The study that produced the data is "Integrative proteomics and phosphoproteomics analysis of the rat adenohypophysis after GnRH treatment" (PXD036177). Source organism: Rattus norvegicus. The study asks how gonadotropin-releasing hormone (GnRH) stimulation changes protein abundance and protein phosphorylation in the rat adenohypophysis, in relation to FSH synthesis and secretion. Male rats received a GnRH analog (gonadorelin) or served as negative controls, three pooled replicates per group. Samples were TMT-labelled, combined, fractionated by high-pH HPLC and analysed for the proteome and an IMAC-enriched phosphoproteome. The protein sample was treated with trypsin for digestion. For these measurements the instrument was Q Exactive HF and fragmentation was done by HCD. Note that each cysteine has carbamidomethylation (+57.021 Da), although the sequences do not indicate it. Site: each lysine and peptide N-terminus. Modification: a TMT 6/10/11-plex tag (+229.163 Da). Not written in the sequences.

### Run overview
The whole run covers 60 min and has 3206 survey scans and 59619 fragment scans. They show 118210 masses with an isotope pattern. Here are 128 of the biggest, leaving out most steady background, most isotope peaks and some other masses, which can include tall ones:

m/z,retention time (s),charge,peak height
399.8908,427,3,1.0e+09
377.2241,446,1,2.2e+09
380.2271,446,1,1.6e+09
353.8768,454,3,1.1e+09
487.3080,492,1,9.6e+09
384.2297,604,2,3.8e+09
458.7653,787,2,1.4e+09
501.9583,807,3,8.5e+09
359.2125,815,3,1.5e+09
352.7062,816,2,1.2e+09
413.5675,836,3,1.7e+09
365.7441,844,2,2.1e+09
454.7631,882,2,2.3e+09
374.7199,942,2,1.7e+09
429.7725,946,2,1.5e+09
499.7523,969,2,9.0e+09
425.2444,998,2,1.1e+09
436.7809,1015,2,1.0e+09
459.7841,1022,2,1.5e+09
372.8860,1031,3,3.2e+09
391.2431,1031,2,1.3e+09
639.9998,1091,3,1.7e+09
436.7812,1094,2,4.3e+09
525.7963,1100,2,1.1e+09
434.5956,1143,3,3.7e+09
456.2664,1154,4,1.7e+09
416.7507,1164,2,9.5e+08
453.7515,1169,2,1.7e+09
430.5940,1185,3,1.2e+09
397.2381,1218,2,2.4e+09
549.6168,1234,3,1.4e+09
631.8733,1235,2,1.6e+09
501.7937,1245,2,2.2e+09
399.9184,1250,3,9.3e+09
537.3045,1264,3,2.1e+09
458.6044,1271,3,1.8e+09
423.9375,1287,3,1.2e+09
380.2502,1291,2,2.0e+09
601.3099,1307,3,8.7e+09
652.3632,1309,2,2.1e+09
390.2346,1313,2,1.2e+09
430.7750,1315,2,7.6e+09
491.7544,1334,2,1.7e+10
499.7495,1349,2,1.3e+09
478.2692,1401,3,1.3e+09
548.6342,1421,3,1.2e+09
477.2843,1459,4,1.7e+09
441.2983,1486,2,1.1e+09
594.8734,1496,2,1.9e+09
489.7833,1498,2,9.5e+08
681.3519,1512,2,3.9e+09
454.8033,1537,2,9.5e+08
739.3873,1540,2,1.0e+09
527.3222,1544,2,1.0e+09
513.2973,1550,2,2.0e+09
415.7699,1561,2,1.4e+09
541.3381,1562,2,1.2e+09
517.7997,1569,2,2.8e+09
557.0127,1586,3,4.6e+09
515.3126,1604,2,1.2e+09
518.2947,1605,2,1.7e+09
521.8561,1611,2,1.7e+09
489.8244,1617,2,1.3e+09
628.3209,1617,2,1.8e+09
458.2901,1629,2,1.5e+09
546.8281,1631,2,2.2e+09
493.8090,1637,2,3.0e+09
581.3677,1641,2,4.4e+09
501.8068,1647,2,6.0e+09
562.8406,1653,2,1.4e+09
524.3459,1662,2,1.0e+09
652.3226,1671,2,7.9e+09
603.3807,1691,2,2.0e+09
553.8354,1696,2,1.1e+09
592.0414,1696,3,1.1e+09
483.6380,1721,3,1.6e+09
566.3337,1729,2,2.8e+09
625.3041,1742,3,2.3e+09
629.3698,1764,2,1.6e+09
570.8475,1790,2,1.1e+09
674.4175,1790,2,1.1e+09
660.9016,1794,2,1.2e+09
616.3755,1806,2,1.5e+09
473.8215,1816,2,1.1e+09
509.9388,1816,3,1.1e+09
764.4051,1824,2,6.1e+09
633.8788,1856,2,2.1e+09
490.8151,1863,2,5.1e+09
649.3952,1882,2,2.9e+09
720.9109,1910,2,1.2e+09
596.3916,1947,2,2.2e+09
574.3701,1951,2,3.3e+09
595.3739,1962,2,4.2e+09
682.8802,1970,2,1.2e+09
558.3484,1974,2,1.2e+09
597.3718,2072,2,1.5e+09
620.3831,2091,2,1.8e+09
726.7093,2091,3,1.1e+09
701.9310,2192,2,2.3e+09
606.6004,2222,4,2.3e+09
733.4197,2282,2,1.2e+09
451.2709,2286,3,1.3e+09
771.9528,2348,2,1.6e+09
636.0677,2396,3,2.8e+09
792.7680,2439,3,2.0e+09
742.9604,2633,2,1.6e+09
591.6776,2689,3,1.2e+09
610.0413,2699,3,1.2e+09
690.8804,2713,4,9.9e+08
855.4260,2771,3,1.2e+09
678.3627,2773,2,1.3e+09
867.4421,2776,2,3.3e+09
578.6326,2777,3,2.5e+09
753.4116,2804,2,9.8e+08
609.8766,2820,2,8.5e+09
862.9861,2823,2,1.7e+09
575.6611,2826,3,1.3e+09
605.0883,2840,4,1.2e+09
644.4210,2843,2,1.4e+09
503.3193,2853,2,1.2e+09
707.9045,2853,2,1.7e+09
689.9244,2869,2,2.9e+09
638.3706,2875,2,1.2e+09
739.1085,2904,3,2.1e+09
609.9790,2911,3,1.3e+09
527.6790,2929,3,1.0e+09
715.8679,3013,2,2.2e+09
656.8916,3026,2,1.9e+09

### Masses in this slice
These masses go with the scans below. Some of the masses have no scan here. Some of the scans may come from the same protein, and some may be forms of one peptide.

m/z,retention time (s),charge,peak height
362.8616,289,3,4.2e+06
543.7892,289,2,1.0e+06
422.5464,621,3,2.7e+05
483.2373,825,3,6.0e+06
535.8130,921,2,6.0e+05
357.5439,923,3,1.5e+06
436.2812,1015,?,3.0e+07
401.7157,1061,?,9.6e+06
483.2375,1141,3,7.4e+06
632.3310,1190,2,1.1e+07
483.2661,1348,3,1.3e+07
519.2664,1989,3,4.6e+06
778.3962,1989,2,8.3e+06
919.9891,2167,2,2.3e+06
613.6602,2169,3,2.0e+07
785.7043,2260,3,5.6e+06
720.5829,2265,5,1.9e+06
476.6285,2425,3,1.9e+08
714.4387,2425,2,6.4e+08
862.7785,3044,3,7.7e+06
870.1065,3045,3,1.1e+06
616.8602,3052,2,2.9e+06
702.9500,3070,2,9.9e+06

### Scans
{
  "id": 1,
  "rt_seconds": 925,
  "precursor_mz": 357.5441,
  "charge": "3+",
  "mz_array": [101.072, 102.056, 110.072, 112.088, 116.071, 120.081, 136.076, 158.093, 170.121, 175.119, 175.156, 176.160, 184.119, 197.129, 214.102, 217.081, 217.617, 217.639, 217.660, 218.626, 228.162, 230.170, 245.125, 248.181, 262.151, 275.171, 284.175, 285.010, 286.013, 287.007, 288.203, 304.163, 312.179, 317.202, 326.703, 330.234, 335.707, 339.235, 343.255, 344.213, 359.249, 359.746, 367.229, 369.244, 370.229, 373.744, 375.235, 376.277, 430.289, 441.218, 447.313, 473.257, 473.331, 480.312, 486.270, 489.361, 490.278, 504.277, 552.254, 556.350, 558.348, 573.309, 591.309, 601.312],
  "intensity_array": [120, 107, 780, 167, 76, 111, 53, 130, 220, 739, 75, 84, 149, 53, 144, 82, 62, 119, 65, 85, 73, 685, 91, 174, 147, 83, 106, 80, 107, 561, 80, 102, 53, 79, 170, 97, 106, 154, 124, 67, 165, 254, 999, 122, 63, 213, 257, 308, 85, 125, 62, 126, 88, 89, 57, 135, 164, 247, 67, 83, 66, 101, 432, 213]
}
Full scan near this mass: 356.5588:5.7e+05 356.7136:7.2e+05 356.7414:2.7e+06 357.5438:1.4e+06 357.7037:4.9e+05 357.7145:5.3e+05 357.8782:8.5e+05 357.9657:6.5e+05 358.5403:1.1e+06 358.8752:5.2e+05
Annotated peaks: 175.12 is y1, 262.15 is y2, 375.24 is y3, 504.28 is y4, 591.31 is y5, 367.23 is b1, 184.12 is b1(2+), 480.31 is b2, 284.18 is b3(2+), 158.09 is y1-NH3, 245.13 is y2-NH3, 486.27 is y4-H2O, 275.17 is b3-H2O(2+), 339.24 is a1, 217.08 is SE internal, 102.06 is imm(E), 110.07 is imm(H), 112.09 is imm(R-NH3), 230.17 is cleaved tag
Shortlist:
1. HLSELSR | confident, 99%

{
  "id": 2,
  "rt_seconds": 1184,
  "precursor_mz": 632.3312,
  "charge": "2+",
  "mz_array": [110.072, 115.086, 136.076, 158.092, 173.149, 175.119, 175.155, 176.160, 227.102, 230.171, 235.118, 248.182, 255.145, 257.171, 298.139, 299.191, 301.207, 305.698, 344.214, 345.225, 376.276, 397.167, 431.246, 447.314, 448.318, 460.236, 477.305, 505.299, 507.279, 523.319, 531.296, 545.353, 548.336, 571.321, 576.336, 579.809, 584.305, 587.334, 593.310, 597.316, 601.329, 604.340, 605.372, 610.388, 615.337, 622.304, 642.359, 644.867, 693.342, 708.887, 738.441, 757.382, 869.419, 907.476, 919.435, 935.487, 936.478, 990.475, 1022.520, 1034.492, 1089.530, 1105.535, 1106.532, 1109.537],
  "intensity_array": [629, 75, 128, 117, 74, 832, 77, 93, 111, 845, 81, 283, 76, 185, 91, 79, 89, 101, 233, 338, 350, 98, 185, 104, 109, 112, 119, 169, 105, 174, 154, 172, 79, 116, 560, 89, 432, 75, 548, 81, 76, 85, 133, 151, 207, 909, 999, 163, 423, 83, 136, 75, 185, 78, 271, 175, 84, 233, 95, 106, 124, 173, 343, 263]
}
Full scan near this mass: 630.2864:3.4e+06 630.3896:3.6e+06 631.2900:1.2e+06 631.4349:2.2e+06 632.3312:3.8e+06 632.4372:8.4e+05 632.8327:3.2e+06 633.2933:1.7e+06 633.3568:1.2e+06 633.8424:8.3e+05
Annotated peaks: 175.12 is y1, 345.23 is y3, 571.32 is y5, 642.36 is y6, 757.38 is y7, 344.21 is b1, 507.28 is b2, 622.30 is b3, 693.34 is b4, 919.44 is b6, 990.48 is b7, 158.09 is y1-NH3, 298.14 is APE internal, 136.08 is imm(Y), 230.17 is cleaved tag
Shortlist:
1. NYDAPEAVR | confident, 99%

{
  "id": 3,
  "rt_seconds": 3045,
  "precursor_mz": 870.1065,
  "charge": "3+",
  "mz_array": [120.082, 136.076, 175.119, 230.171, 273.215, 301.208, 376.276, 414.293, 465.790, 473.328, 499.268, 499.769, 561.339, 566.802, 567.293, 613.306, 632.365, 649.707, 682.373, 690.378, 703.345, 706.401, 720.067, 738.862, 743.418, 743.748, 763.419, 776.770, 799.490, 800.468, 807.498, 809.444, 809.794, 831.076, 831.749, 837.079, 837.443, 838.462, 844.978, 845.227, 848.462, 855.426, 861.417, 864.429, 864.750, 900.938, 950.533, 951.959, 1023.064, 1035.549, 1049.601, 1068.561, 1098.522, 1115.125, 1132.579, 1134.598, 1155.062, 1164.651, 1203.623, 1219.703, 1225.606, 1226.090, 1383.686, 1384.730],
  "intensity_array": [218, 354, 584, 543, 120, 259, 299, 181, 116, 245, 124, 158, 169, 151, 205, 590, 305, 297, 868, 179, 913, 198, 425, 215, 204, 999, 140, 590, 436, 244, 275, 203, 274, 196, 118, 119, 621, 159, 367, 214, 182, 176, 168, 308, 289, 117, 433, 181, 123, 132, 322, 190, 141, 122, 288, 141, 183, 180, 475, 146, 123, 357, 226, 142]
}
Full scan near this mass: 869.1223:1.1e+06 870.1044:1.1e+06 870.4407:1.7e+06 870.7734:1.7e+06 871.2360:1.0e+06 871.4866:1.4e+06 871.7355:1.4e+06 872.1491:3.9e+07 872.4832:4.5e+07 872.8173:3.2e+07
Annotated peaks: no ion series assigned
Shortlist: not identified

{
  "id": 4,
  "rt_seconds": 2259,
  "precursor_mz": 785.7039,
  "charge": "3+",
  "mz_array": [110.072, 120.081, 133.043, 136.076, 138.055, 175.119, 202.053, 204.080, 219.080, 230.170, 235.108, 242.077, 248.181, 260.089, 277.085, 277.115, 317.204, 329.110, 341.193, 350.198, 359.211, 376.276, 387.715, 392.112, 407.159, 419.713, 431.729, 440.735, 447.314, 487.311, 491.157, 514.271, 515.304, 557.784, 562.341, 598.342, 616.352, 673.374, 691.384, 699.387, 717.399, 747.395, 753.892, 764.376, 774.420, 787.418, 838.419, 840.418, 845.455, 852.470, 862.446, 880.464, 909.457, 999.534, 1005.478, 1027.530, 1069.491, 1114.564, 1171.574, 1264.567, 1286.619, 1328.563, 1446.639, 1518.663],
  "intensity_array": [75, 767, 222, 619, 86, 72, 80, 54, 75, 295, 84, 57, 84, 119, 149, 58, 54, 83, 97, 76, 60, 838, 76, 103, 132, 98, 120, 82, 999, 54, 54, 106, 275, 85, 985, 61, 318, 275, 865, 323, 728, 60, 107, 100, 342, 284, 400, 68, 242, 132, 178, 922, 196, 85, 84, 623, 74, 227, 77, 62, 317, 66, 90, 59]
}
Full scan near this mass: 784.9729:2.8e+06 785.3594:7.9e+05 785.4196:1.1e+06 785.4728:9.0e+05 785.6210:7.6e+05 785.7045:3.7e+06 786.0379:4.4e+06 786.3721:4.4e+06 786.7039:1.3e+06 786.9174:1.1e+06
Annotated peaks: 376.28 is y1, 447.31 is y2, 562.34 is y3, 691.38 is y4, 838.42 is y5, 419.71 is y5(2+), 909.46 is y6, 1069.49 is y7, 1328.56 is y10, 359.21 is b1, 515.30 is b3, 616.35 is b4, 717.40 is b5, 880.46 is b6, 1027.53 is b7, 1114.56 is b8, 1286.62 is b10, 1446.64 is b11, 673.37 is y4-H2O, 774.42 is y5-CH4SO, 387.72 is y5-CH4SO(2+), 845.46 is y6-CH4SO, 1264.57 is y10-CH4SO, 598.34 is b4-H2O, 699.39 is b5-H2O, 862.45 is b6-H2O, 487.31 is a3, 852.47 is a6, 999.53 is a7, 219.08 is AM(ox) internal, 235.11 is FS internal, 242.08 is SGD-H2O internal, 260.09 is SGD internal, 277.09 is M(ox)E internal, 392.11 is M(ox)ED internal, 407.16 is FSGD internal, 120.08 is imm(F), 133.04 is imm(C(cam)), 136.08 is imm(Y), 230.17 is cleaved tag
Shortlist:
1. EGVTTYFSGDCAM(ox)EDAK | confident, 99%

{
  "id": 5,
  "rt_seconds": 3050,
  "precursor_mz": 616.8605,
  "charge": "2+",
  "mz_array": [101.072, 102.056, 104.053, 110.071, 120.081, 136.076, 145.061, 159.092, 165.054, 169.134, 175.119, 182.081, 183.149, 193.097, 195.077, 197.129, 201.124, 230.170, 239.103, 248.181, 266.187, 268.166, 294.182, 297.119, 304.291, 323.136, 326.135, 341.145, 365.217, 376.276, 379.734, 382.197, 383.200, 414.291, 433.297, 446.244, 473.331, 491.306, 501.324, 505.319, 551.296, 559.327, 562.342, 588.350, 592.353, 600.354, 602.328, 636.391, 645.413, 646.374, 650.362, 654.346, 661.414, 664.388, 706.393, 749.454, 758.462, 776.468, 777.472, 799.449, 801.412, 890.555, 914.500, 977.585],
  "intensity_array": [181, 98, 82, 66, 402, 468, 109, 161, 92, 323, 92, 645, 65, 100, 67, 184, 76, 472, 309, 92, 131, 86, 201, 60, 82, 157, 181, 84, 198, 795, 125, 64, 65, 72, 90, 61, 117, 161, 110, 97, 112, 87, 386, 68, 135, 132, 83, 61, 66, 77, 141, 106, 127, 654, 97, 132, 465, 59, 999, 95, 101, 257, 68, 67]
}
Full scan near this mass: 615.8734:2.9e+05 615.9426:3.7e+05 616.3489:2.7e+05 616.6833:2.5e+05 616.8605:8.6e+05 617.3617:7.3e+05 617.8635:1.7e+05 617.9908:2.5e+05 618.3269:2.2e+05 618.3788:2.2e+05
Annotated peaks: no ion series assigned
Shortlist: no confident match

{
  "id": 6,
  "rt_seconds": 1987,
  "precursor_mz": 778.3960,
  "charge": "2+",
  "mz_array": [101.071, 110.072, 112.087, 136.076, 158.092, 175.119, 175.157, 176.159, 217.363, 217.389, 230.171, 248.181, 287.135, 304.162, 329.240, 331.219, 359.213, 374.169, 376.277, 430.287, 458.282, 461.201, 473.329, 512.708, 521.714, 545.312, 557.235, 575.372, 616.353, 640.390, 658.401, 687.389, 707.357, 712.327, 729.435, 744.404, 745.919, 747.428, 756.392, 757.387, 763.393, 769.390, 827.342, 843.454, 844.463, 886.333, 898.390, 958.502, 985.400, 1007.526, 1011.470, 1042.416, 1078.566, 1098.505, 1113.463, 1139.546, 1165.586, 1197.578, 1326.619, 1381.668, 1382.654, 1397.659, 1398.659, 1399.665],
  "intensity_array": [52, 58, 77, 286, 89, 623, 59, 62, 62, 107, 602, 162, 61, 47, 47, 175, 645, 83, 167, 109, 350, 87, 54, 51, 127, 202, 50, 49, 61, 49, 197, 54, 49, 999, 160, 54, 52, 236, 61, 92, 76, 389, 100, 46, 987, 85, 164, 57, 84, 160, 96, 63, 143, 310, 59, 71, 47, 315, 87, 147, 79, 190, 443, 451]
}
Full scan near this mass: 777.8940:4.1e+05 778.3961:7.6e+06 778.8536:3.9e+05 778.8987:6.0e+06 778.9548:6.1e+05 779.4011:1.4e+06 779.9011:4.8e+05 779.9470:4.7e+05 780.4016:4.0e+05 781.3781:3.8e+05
Annotated peaks: 175.12 is y1, 304.16 is y2, 712.33 is y6, 898.39 is y8, 1011.47 is y9, 1098.51 is y10, 1197.58 is y11, 359.21 is b1, 458.28 is b2, 545.31 is b3, 658.40 is b4, 729.44 is b5, 844.46 is b6, 1007.53 is b7, 1078.57 is b8, 1165.59 is b9, 1381.67 is b11, 158.09 is y1-NH3, 287.14 is y2-NH3, 374.17 is y3-NH3, 461.20 is y4-NH3, 640.39 is b4-H2O, 331.22 is a1, 430.29 is a2, 769.39 is parent-H2O(2+), 112.09 is imm(R-NH3), 136.08 is imm(Y), 230.17 is cleaved tag
Shortlist:
1. EVSLADYASSER | confident, 99%

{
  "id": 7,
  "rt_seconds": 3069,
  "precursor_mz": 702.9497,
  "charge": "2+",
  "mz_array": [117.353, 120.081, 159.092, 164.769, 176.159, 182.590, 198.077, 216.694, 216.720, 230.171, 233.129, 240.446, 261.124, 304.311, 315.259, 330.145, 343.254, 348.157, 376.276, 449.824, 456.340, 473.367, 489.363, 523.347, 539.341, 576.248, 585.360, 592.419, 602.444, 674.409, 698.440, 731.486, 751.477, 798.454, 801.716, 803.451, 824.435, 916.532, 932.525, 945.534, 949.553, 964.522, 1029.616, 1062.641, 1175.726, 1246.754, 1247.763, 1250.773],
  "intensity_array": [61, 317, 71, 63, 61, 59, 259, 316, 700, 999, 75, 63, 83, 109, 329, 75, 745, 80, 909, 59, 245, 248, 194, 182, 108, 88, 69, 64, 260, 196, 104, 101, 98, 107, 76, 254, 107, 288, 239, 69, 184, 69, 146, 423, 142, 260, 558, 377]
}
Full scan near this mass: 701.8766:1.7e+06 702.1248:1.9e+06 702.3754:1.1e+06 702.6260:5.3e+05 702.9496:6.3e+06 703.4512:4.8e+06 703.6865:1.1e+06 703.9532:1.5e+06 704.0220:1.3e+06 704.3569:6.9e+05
Annotated peaks: 376.28 is y1, 489.36 is y2, 602.44 is y3, 731.49 is y4, 949.55 is y5, 1062.64 is y6, 343.25 is b1, 456.34 is b2, 674.41 is b3, 803.45 is b4, 916.53 is b5, 1029.62 is b6, 932.53 is y5-NH3, 315.26 is a1, 159.09 is imm(W), 230.17 is cleaved tag
Shortlist:
1. LIW(diox)EILK | probable, 90%

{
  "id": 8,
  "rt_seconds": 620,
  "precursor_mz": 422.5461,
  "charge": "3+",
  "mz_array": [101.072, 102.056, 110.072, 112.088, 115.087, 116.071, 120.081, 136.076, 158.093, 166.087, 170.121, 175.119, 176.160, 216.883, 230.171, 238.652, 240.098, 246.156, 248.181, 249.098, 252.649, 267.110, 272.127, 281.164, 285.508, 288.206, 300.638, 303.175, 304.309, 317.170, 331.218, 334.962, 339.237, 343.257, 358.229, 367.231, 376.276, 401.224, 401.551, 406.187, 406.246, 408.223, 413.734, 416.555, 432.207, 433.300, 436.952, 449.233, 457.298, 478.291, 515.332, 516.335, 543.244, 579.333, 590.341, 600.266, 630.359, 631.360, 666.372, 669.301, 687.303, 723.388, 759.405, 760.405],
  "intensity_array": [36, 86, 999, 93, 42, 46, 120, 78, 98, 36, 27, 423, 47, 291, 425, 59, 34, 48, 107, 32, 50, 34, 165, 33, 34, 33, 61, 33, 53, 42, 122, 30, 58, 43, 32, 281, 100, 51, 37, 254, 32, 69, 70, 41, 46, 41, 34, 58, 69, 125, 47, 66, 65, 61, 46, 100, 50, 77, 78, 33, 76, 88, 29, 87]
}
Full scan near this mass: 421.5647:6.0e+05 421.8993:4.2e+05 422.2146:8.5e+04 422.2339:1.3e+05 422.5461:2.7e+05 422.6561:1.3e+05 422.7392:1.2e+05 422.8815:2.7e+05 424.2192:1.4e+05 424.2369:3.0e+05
Annotated peaks: 175.12 is y1, 246.16 is y2, 406.19 is y3, 543.24 is y4, 272.13 is y4(2+), 600.27 is y5, 300.64 is y5(2+), 687.30 is y6, 331.22 is b1, 478.29 is b2, 579.33 is b3, 666.37 is b4, 723.39 is b5, 158.09 is y1-NH3, 110.07 is imm(H), 112.09 is imm(R-NH3), 120.08 is imm(F), 230.17 is cleaved tag
Shortlist:
1. TFTSGHCAR | confident, 99%

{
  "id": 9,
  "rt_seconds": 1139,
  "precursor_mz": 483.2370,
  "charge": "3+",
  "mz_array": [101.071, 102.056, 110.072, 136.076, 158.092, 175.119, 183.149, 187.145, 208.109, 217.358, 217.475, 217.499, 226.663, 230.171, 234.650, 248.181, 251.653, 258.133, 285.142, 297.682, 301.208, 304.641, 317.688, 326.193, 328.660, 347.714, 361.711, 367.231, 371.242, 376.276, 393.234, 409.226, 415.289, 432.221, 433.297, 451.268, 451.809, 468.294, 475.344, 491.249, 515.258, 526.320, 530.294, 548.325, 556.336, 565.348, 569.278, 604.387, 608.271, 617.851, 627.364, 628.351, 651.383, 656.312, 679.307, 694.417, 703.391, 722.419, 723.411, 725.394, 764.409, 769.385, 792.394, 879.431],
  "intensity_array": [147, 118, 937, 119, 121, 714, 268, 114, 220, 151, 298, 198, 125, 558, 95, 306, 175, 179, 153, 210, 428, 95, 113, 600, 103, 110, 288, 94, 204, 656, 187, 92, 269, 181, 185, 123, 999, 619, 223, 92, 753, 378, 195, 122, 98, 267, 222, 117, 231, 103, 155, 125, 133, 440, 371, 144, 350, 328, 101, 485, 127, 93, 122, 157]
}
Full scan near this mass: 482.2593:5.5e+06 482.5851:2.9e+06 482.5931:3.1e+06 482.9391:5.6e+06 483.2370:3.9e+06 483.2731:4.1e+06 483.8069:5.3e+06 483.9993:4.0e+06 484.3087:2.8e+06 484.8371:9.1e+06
Annotated peaks: 175.12 is y1, 432.22 is y3, 569.28 is y4, 285.14 is y4(2+), 656.31 is y5, 328.66 is y5(2+), 608.27 is b2, 679.31 is b3, 792.39 is b4, 879.43 is b5, 158.09 is y1-NH3, 101.07 is imm(Q), 102.06 is imm(E), 110.07 is imm(H), 230.17 is cleaved tag
Shortlist:
1. W(diox)CALSHQER | probable, 90%

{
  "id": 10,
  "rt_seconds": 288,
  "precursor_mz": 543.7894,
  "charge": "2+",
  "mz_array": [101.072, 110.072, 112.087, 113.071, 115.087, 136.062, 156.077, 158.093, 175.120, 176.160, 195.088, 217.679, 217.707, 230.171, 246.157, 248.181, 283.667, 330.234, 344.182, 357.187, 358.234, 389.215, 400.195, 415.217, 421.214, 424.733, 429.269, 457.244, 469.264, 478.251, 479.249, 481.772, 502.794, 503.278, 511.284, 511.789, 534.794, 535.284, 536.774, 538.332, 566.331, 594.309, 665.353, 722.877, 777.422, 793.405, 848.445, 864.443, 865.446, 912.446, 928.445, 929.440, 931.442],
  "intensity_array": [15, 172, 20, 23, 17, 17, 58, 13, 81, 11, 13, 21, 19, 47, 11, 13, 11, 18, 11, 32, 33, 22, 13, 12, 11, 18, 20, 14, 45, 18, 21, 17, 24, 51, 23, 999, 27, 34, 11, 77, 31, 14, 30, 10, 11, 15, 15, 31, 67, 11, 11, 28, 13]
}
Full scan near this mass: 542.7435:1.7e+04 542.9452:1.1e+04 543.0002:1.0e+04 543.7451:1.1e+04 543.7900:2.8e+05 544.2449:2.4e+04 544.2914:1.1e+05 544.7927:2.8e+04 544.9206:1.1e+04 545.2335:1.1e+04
Annotated peaks: 175.12 is y1, 246.16 is y2, 358.23 is b1, 429.27 is b2, 566.33 is b3, 357.19 is b4(2+), 421.21 is b5(2+), 912.45 is b6, 158.09 is y1-NH3, 665.35 is y6-CH4SO, 777.42 is b5-CH4SO, 330.23 is a1, 538.33 is a3, 511.79 is parent-CH4SO(2+), 534.79 is parent-H2O(2+), 535.28 is parent-NH3(2+), 101.07 is imm(Q), 110.07 is imm(H), 112.09 is imm(R-NH3), 230.17 is cleaved tag
Shortlist:
1. QAHM(ox)QAR | confident, 99%

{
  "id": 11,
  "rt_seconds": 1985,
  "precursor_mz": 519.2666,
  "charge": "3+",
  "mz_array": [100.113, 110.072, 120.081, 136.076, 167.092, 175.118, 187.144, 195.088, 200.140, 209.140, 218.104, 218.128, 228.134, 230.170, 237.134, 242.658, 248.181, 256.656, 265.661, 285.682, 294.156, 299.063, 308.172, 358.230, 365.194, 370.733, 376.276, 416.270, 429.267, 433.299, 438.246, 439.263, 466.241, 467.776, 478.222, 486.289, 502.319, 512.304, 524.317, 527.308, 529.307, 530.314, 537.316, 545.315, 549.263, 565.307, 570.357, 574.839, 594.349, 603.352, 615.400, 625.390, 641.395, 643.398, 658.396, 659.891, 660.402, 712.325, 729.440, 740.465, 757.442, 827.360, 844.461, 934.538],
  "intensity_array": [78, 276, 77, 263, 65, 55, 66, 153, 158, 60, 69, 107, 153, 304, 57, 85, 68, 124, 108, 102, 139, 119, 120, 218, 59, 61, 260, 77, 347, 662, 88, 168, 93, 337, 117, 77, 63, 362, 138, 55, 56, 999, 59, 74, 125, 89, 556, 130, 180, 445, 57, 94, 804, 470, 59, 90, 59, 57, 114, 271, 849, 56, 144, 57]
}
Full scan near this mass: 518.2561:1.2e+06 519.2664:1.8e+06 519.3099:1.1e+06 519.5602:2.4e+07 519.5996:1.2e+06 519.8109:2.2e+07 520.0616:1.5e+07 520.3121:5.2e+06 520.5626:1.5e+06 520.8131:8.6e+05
The same neutral mass as scan 6, at another charge and at about the same time. The peaks in common include that scan's b3, b4, b5, b6, y1 and y6.
Annotated peaks: 175.12 is y1, 478.22 is y4, 549.26 is y5, 712.33 is y6, 827.36 is y7, 545.32 is b3, 658.40 is b4, 729.44 is b5, 844.46 is b6, 527.31 is b3-H2O, 136.08 is imm(Y), 230.17 is cleaved tag
Shortlist:
1. EVSLADYASSER | probable, 90%
Probably co-isolated: QATINIGTIGHVAHGK (4+, m/z 519.56): 376.28 is y1, 429.27 is b2, 433.30 is y2, 530.31 is b3, 570.36 is y3, 641.40 is y4, 643.40 is b4, 740.47 is y5, 757.44 is b5, 934.54 is y7

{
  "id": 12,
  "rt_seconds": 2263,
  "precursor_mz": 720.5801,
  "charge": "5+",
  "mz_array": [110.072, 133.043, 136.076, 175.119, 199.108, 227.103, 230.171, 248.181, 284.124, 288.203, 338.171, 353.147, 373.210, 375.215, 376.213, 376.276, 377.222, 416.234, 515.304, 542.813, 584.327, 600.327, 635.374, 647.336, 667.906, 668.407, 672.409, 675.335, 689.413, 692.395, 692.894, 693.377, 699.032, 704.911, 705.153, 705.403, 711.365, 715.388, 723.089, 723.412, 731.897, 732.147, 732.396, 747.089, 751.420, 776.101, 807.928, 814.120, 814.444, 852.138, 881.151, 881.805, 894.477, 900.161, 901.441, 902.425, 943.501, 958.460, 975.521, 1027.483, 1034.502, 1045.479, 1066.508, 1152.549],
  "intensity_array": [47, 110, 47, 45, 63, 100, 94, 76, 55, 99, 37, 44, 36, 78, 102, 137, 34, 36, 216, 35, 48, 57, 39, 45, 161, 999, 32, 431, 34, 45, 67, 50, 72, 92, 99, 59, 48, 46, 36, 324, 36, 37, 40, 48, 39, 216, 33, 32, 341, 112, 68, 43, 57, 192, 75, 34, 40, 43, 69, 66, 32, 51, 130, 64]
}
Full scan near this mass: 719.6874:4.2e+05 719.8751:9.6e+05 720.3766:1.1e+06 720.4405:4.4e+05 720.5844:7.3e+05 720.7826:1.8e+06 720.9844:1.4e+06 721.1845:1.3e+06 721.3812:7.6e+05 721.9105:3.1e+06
Annotated peaks: 376.28 is y1, 542.81 is y7(2+), 807.93 is y11(2+), 723.41 is y14(3+), 747.09 is y15(3+), 776.10 is y16(3+), 814.44 is y17(3+), 852.14 is y18(3+), 881.15 is y19(3+), 900.16 is y20(3+), 975.52 is y22(3+), 416.23 is b2, 515.30 is b3, 675.34 is b4, 958.46 is b7, 1045.48 is b8, 1027.48 is b8-H2O, 647.34 is a4, 199.11 is PE-CO internal, 227.10 is PE internal, 284.12 is PEG internal, 110.07 is imm(H), 133.04 is imm(C(cam)), 230.17 is cleaved tag
Shortlist:
1. EGVCPEGSIDSAPVKWCALSHQERAK | confident, 98%

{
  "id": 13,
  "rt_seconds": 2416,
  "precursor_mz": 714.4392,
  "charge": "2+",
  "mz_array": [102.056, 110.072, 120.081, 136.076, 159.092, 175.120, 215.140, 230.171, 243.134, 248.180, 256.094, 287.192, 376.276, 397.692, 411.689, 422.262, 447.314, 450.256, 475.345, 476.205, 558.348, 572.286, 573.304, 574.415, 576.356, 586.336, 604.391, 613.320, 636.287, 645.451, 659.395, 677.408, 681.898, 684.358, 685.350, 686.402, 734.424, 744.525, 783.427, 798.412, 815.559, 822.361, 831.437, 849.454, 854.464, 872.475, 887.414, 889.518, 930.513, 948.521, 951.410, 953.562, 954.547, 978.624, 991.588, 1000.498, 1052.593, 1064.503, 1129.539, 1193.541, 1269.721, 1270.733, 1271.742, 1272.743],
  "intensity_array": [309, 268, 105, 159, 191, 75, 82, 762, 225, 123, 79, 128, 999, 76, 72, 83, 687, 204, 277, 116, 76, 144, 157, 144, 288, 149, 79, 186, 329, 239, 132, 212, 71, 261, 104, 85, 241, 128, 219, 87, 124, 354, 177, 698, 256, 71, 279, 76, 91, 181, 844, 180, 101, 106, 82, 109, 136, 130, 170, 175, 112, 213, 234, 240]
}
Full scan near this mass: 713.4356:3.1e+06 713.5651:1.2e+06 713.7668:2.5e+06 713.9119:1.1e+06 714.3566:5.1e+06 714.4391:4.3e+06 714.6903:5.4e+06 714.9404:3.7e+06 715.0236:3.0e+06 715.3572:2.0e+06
Annotated peaks: 376.28 is y1, 475.35 is y2, 574.42 is y3, 645.45 is y4, 744.53 is y5, 815.56 is y6, 978.62 is y7, 287.19 is b1, 450.26 is b2, 613.32 is b3, 684.36 is b4, 783.43 is b5, 854.46 is b6, 1052.59 is b8, 422.26 is a2, 136.08 is imm(Y), 230.17 is cleaved tag
Shortlist:
1. GYYAVAVVK | confident, 99%

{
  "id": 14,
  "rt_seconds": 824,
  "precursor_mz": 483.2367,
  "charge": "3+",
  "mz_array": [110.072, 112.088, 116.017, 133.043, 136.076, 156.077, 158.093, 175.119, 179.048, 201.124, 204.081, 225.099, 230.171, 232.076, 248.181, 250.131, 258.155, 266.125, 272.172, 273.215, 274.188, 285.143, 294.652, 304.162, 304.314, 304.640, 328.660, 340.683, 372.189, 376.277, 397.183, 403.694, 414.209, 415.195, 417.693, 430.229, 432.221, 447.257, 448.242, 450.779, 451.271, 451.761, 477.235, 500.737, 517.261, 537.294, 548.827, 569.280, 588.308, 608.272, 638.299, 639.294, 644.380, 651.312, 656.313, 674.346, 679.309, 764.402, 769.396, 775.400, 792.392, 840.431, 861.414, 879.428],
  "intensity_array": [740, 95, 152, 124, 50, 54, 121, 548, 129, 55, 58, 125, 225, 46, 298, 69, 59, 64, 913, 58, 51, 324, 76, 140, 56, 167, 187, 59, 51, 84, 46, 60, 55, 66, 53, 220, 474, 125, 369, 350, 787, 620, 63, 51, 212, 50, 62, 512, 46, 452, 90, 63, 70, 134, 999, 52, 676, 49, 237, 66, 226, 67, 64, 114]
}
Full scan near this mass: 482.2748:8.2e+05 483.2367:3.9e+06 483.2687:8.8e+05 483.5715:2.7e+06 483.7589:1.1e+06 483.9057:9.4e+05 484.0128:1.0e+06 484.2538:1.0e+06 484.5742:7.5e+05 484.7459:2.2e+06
The same precursor as scan 9, but 5 min earlier. Recurring here: that scan's b4, b5, y1, y3, y4, y4(2+), y5 and y5(2+).
Annotated peaks: 175.12 is y1, 304.16 is y2, 432.22 is y3, 569.28 is y4, 285.14 is y4(2+), 656.31 is y5, 328.66 is y5(2+), 769.40 is y6, 840.43 is y7, 500.74 is y8(2+), 448.24 is b1, 608.27 is b2, 679.31 is b3, 792.39 is b4, 879.43 is b5, 158.09 is y1-NH3, 414.21 is y3-H2O, 415.20 is y3-NH3, 638.30 is y5-H2O, 861.41 is b5-H2O, 651.31 is a3, 764.40 is a4, 477.24 is parent-H2O(3+), 201.12 is LS internal, 204.08 is CA-CO internal, 225.10 is SH internal, 232.08 is CA internal, 266.13 is HQ internal, 110.07 is imm(H), 112.09 is imm(R-NH3), 133.04 is imm(C(cam)), 230.17 is cleaved tag
Shortlist:
1. W(diox)CALSHQER | probable, 90%

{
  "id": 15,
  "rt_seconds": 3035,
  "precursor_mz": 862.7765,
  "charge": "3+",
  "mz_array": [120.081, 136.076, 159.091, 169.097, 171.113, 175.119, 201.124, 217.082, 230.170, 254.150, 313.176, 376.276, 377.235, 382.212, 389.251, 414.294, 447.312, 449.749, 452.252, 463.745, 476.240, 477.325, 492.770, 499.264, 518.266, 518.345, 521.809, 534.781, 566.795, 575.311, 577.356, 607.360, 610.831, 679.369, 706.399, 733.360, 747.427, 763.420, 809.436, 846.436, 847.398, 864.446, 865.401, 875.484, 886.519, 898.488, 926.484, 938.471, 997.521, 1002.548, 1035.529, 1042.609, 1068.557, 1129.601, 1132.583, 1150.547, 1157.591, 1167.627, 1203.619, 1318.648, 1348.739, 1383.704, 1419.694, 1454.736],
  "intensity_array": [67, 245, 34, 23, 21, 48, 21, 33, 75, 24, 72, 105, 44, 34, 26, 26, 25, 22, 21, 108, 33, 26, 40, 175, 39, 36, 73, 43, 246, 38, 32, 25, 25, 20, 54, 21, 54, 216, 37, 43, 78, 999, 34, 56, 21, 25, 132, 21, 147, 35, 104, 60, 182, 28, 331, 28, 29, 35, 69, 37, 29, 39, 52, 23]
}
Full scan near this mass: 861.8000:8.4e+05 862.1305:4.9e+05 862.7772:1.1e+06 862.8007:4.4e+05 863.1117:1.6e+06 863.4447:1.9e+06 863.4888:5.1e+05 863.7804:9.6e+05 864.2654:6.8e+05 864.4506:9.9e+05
Annotated peaks: 175.12 is y1, 389.25 is y3, 809.44 is y6, 938.47 is y7, 1035.53 is y8, 518.27 is y8(2+), 1132.58 is y9, 566.80 is y9(2+), 1203.62 is y10, 1318.65 is y11, 1419.69 is y12, 414.29 is b2, 577.36 is b3, 706.40 is b4, 763.42 is b5, 926.48 is b6, 997.52 is b7, 1068.56 is b8, 1167.63 is b9, 1383.70 is b11, 1454.74 is b12, 898.49 is a6, 169.10 is AP internal, 171.11 is AV internal, 201.12 is VT internal, 217.08 is TD internal, 120.08 is imm(F), 136.08 is imm(Y), 230.17 is cleaved tag
Shortlist:
1. ALYEGYAAVTDAPPECFLTLR | confident, 99%

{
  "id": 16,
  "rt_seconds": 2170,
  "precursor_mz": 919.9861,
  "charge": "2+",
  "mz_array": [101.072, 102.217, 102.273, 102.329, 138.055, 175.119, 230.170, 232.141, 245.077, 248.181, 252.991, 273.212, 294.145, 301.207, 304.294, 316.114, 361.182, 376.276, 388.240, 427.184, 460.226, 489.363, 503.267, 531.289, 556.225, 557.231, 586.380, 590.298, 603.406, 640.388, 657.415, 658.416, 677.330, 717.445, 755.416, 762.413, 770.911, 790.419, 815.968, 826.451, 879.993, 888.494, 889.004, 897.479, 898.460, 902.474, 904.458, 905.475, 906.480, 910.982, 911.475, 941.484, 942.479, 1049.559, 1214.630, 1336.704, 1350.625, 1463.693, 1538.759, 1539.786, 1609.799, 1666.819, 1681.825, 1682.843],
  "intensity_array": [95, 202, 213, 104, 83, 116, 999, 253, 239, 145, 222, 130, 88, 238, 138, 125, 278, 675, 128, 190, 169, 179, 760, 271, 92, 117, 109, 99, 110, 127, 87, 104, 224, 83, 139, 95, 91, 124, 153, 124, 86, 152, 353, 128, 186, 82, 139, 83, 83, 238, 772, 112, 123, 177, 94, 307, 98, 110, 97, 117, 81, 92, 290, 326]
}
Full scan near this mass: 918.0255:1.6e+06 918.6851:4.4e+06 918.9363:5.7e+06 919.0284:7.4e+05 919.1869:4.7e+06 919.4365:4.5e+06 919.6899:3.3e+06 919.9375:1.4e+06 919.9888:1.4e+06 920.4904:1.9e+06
Annotated peaks: 376.28 is y1, 489.36 is y2, 603.41 is y3, 717.45 is y4, 1049.56 is y6, 1336.70 is y9, 1538.76 is y11, 301.21 is b1, 388.24 is b2, 503.27 is b3, 590.30 is b4, 677.33 is b5, 790.42 is b6, 904.46 is b7, 1350.63 is b10, 1463.69 is b11, 586.38 is y3-NH3, 273.21 is a1, 910.98 is parent-H2O(2+), 911.48 is parent-NH3(2+), 230.17 is cleaved tag
Shortlist:
1. ASDSSINW(diox)NNLK | probable, 90%

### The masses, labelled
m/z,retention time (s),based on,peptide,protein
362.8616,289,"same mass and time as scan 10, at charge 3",QAHM(ox)QAR,Dpp3
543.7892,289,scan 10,QAHM(ox)QAR,Dpp3
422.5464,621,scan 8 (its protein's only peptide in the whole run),TFTSGHCAR,Zfp617 (rests on one peptide)
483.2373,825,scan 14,W(diox)CALSHQER,Tf
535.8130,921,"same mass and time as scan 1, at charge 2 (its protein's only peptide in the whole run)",HLSELSR,Zfp319 (rests on one peptide)
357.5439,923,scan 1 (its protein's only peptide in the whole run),HLSELSR,Zfp319 (rests on one peptide)
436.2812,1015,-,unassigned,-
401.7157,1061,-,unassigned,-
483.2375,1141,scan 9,W(diox)CALSHQER,Tf
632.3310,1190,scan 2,NYDAPEAVR,Pla2g6
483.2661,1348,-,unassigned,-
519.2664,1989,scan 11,EVSLADYASSER,Pla2g6
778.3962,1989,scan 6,EVSLADYASSER,Pla2g6
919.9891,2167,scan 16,ASDSSINW(diox)NNLK,Tf
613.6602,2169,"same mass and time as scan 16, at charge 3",ASDSSINW(diox)NNLK,Tf
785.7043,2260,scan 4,EGVTTYFSGDCAM(ox)EDAK,Dpp3
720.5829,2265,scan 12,EGVCPEGSIDSAPVKWCALSHQERAK,Tf
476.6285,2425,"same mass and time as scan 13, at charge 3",GYYAVAVVK,Tf
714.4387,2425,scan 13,GYYAVAVVK,Tf
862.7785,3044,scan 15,ALYEGYAAVTDAPPECFLTLR,Dpp3
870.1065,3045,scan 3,unassigned,-
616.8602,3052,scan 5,unassigned,-
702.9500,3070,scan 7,LIW(diox)EILK,Tf (or a close relative)

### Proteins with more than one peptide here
- Scans 2, 6 and 11: 2 peptides of 85/88 kDa calcium-independent phospholipase A2 (Pla2g6, P97570). These scans cover residues 26-37 and 602-610 of its 807 residues.
- Scans 4, 10 and 15: 3 peptides of Dipeptidyl peptidase 3 (Dpp3, O55096). These scans cover residues 166-182, 566-572 and 639-659 of its 738 residues.
- Scans 7, 9, 12, 13, 14 and 16: 5 peptides of Serotransferrin (Tf, P12346). These scans cover residues 281-287, 347-372 and 446-466 of its 698 residues. 1 of the peptides could also come from a close relative.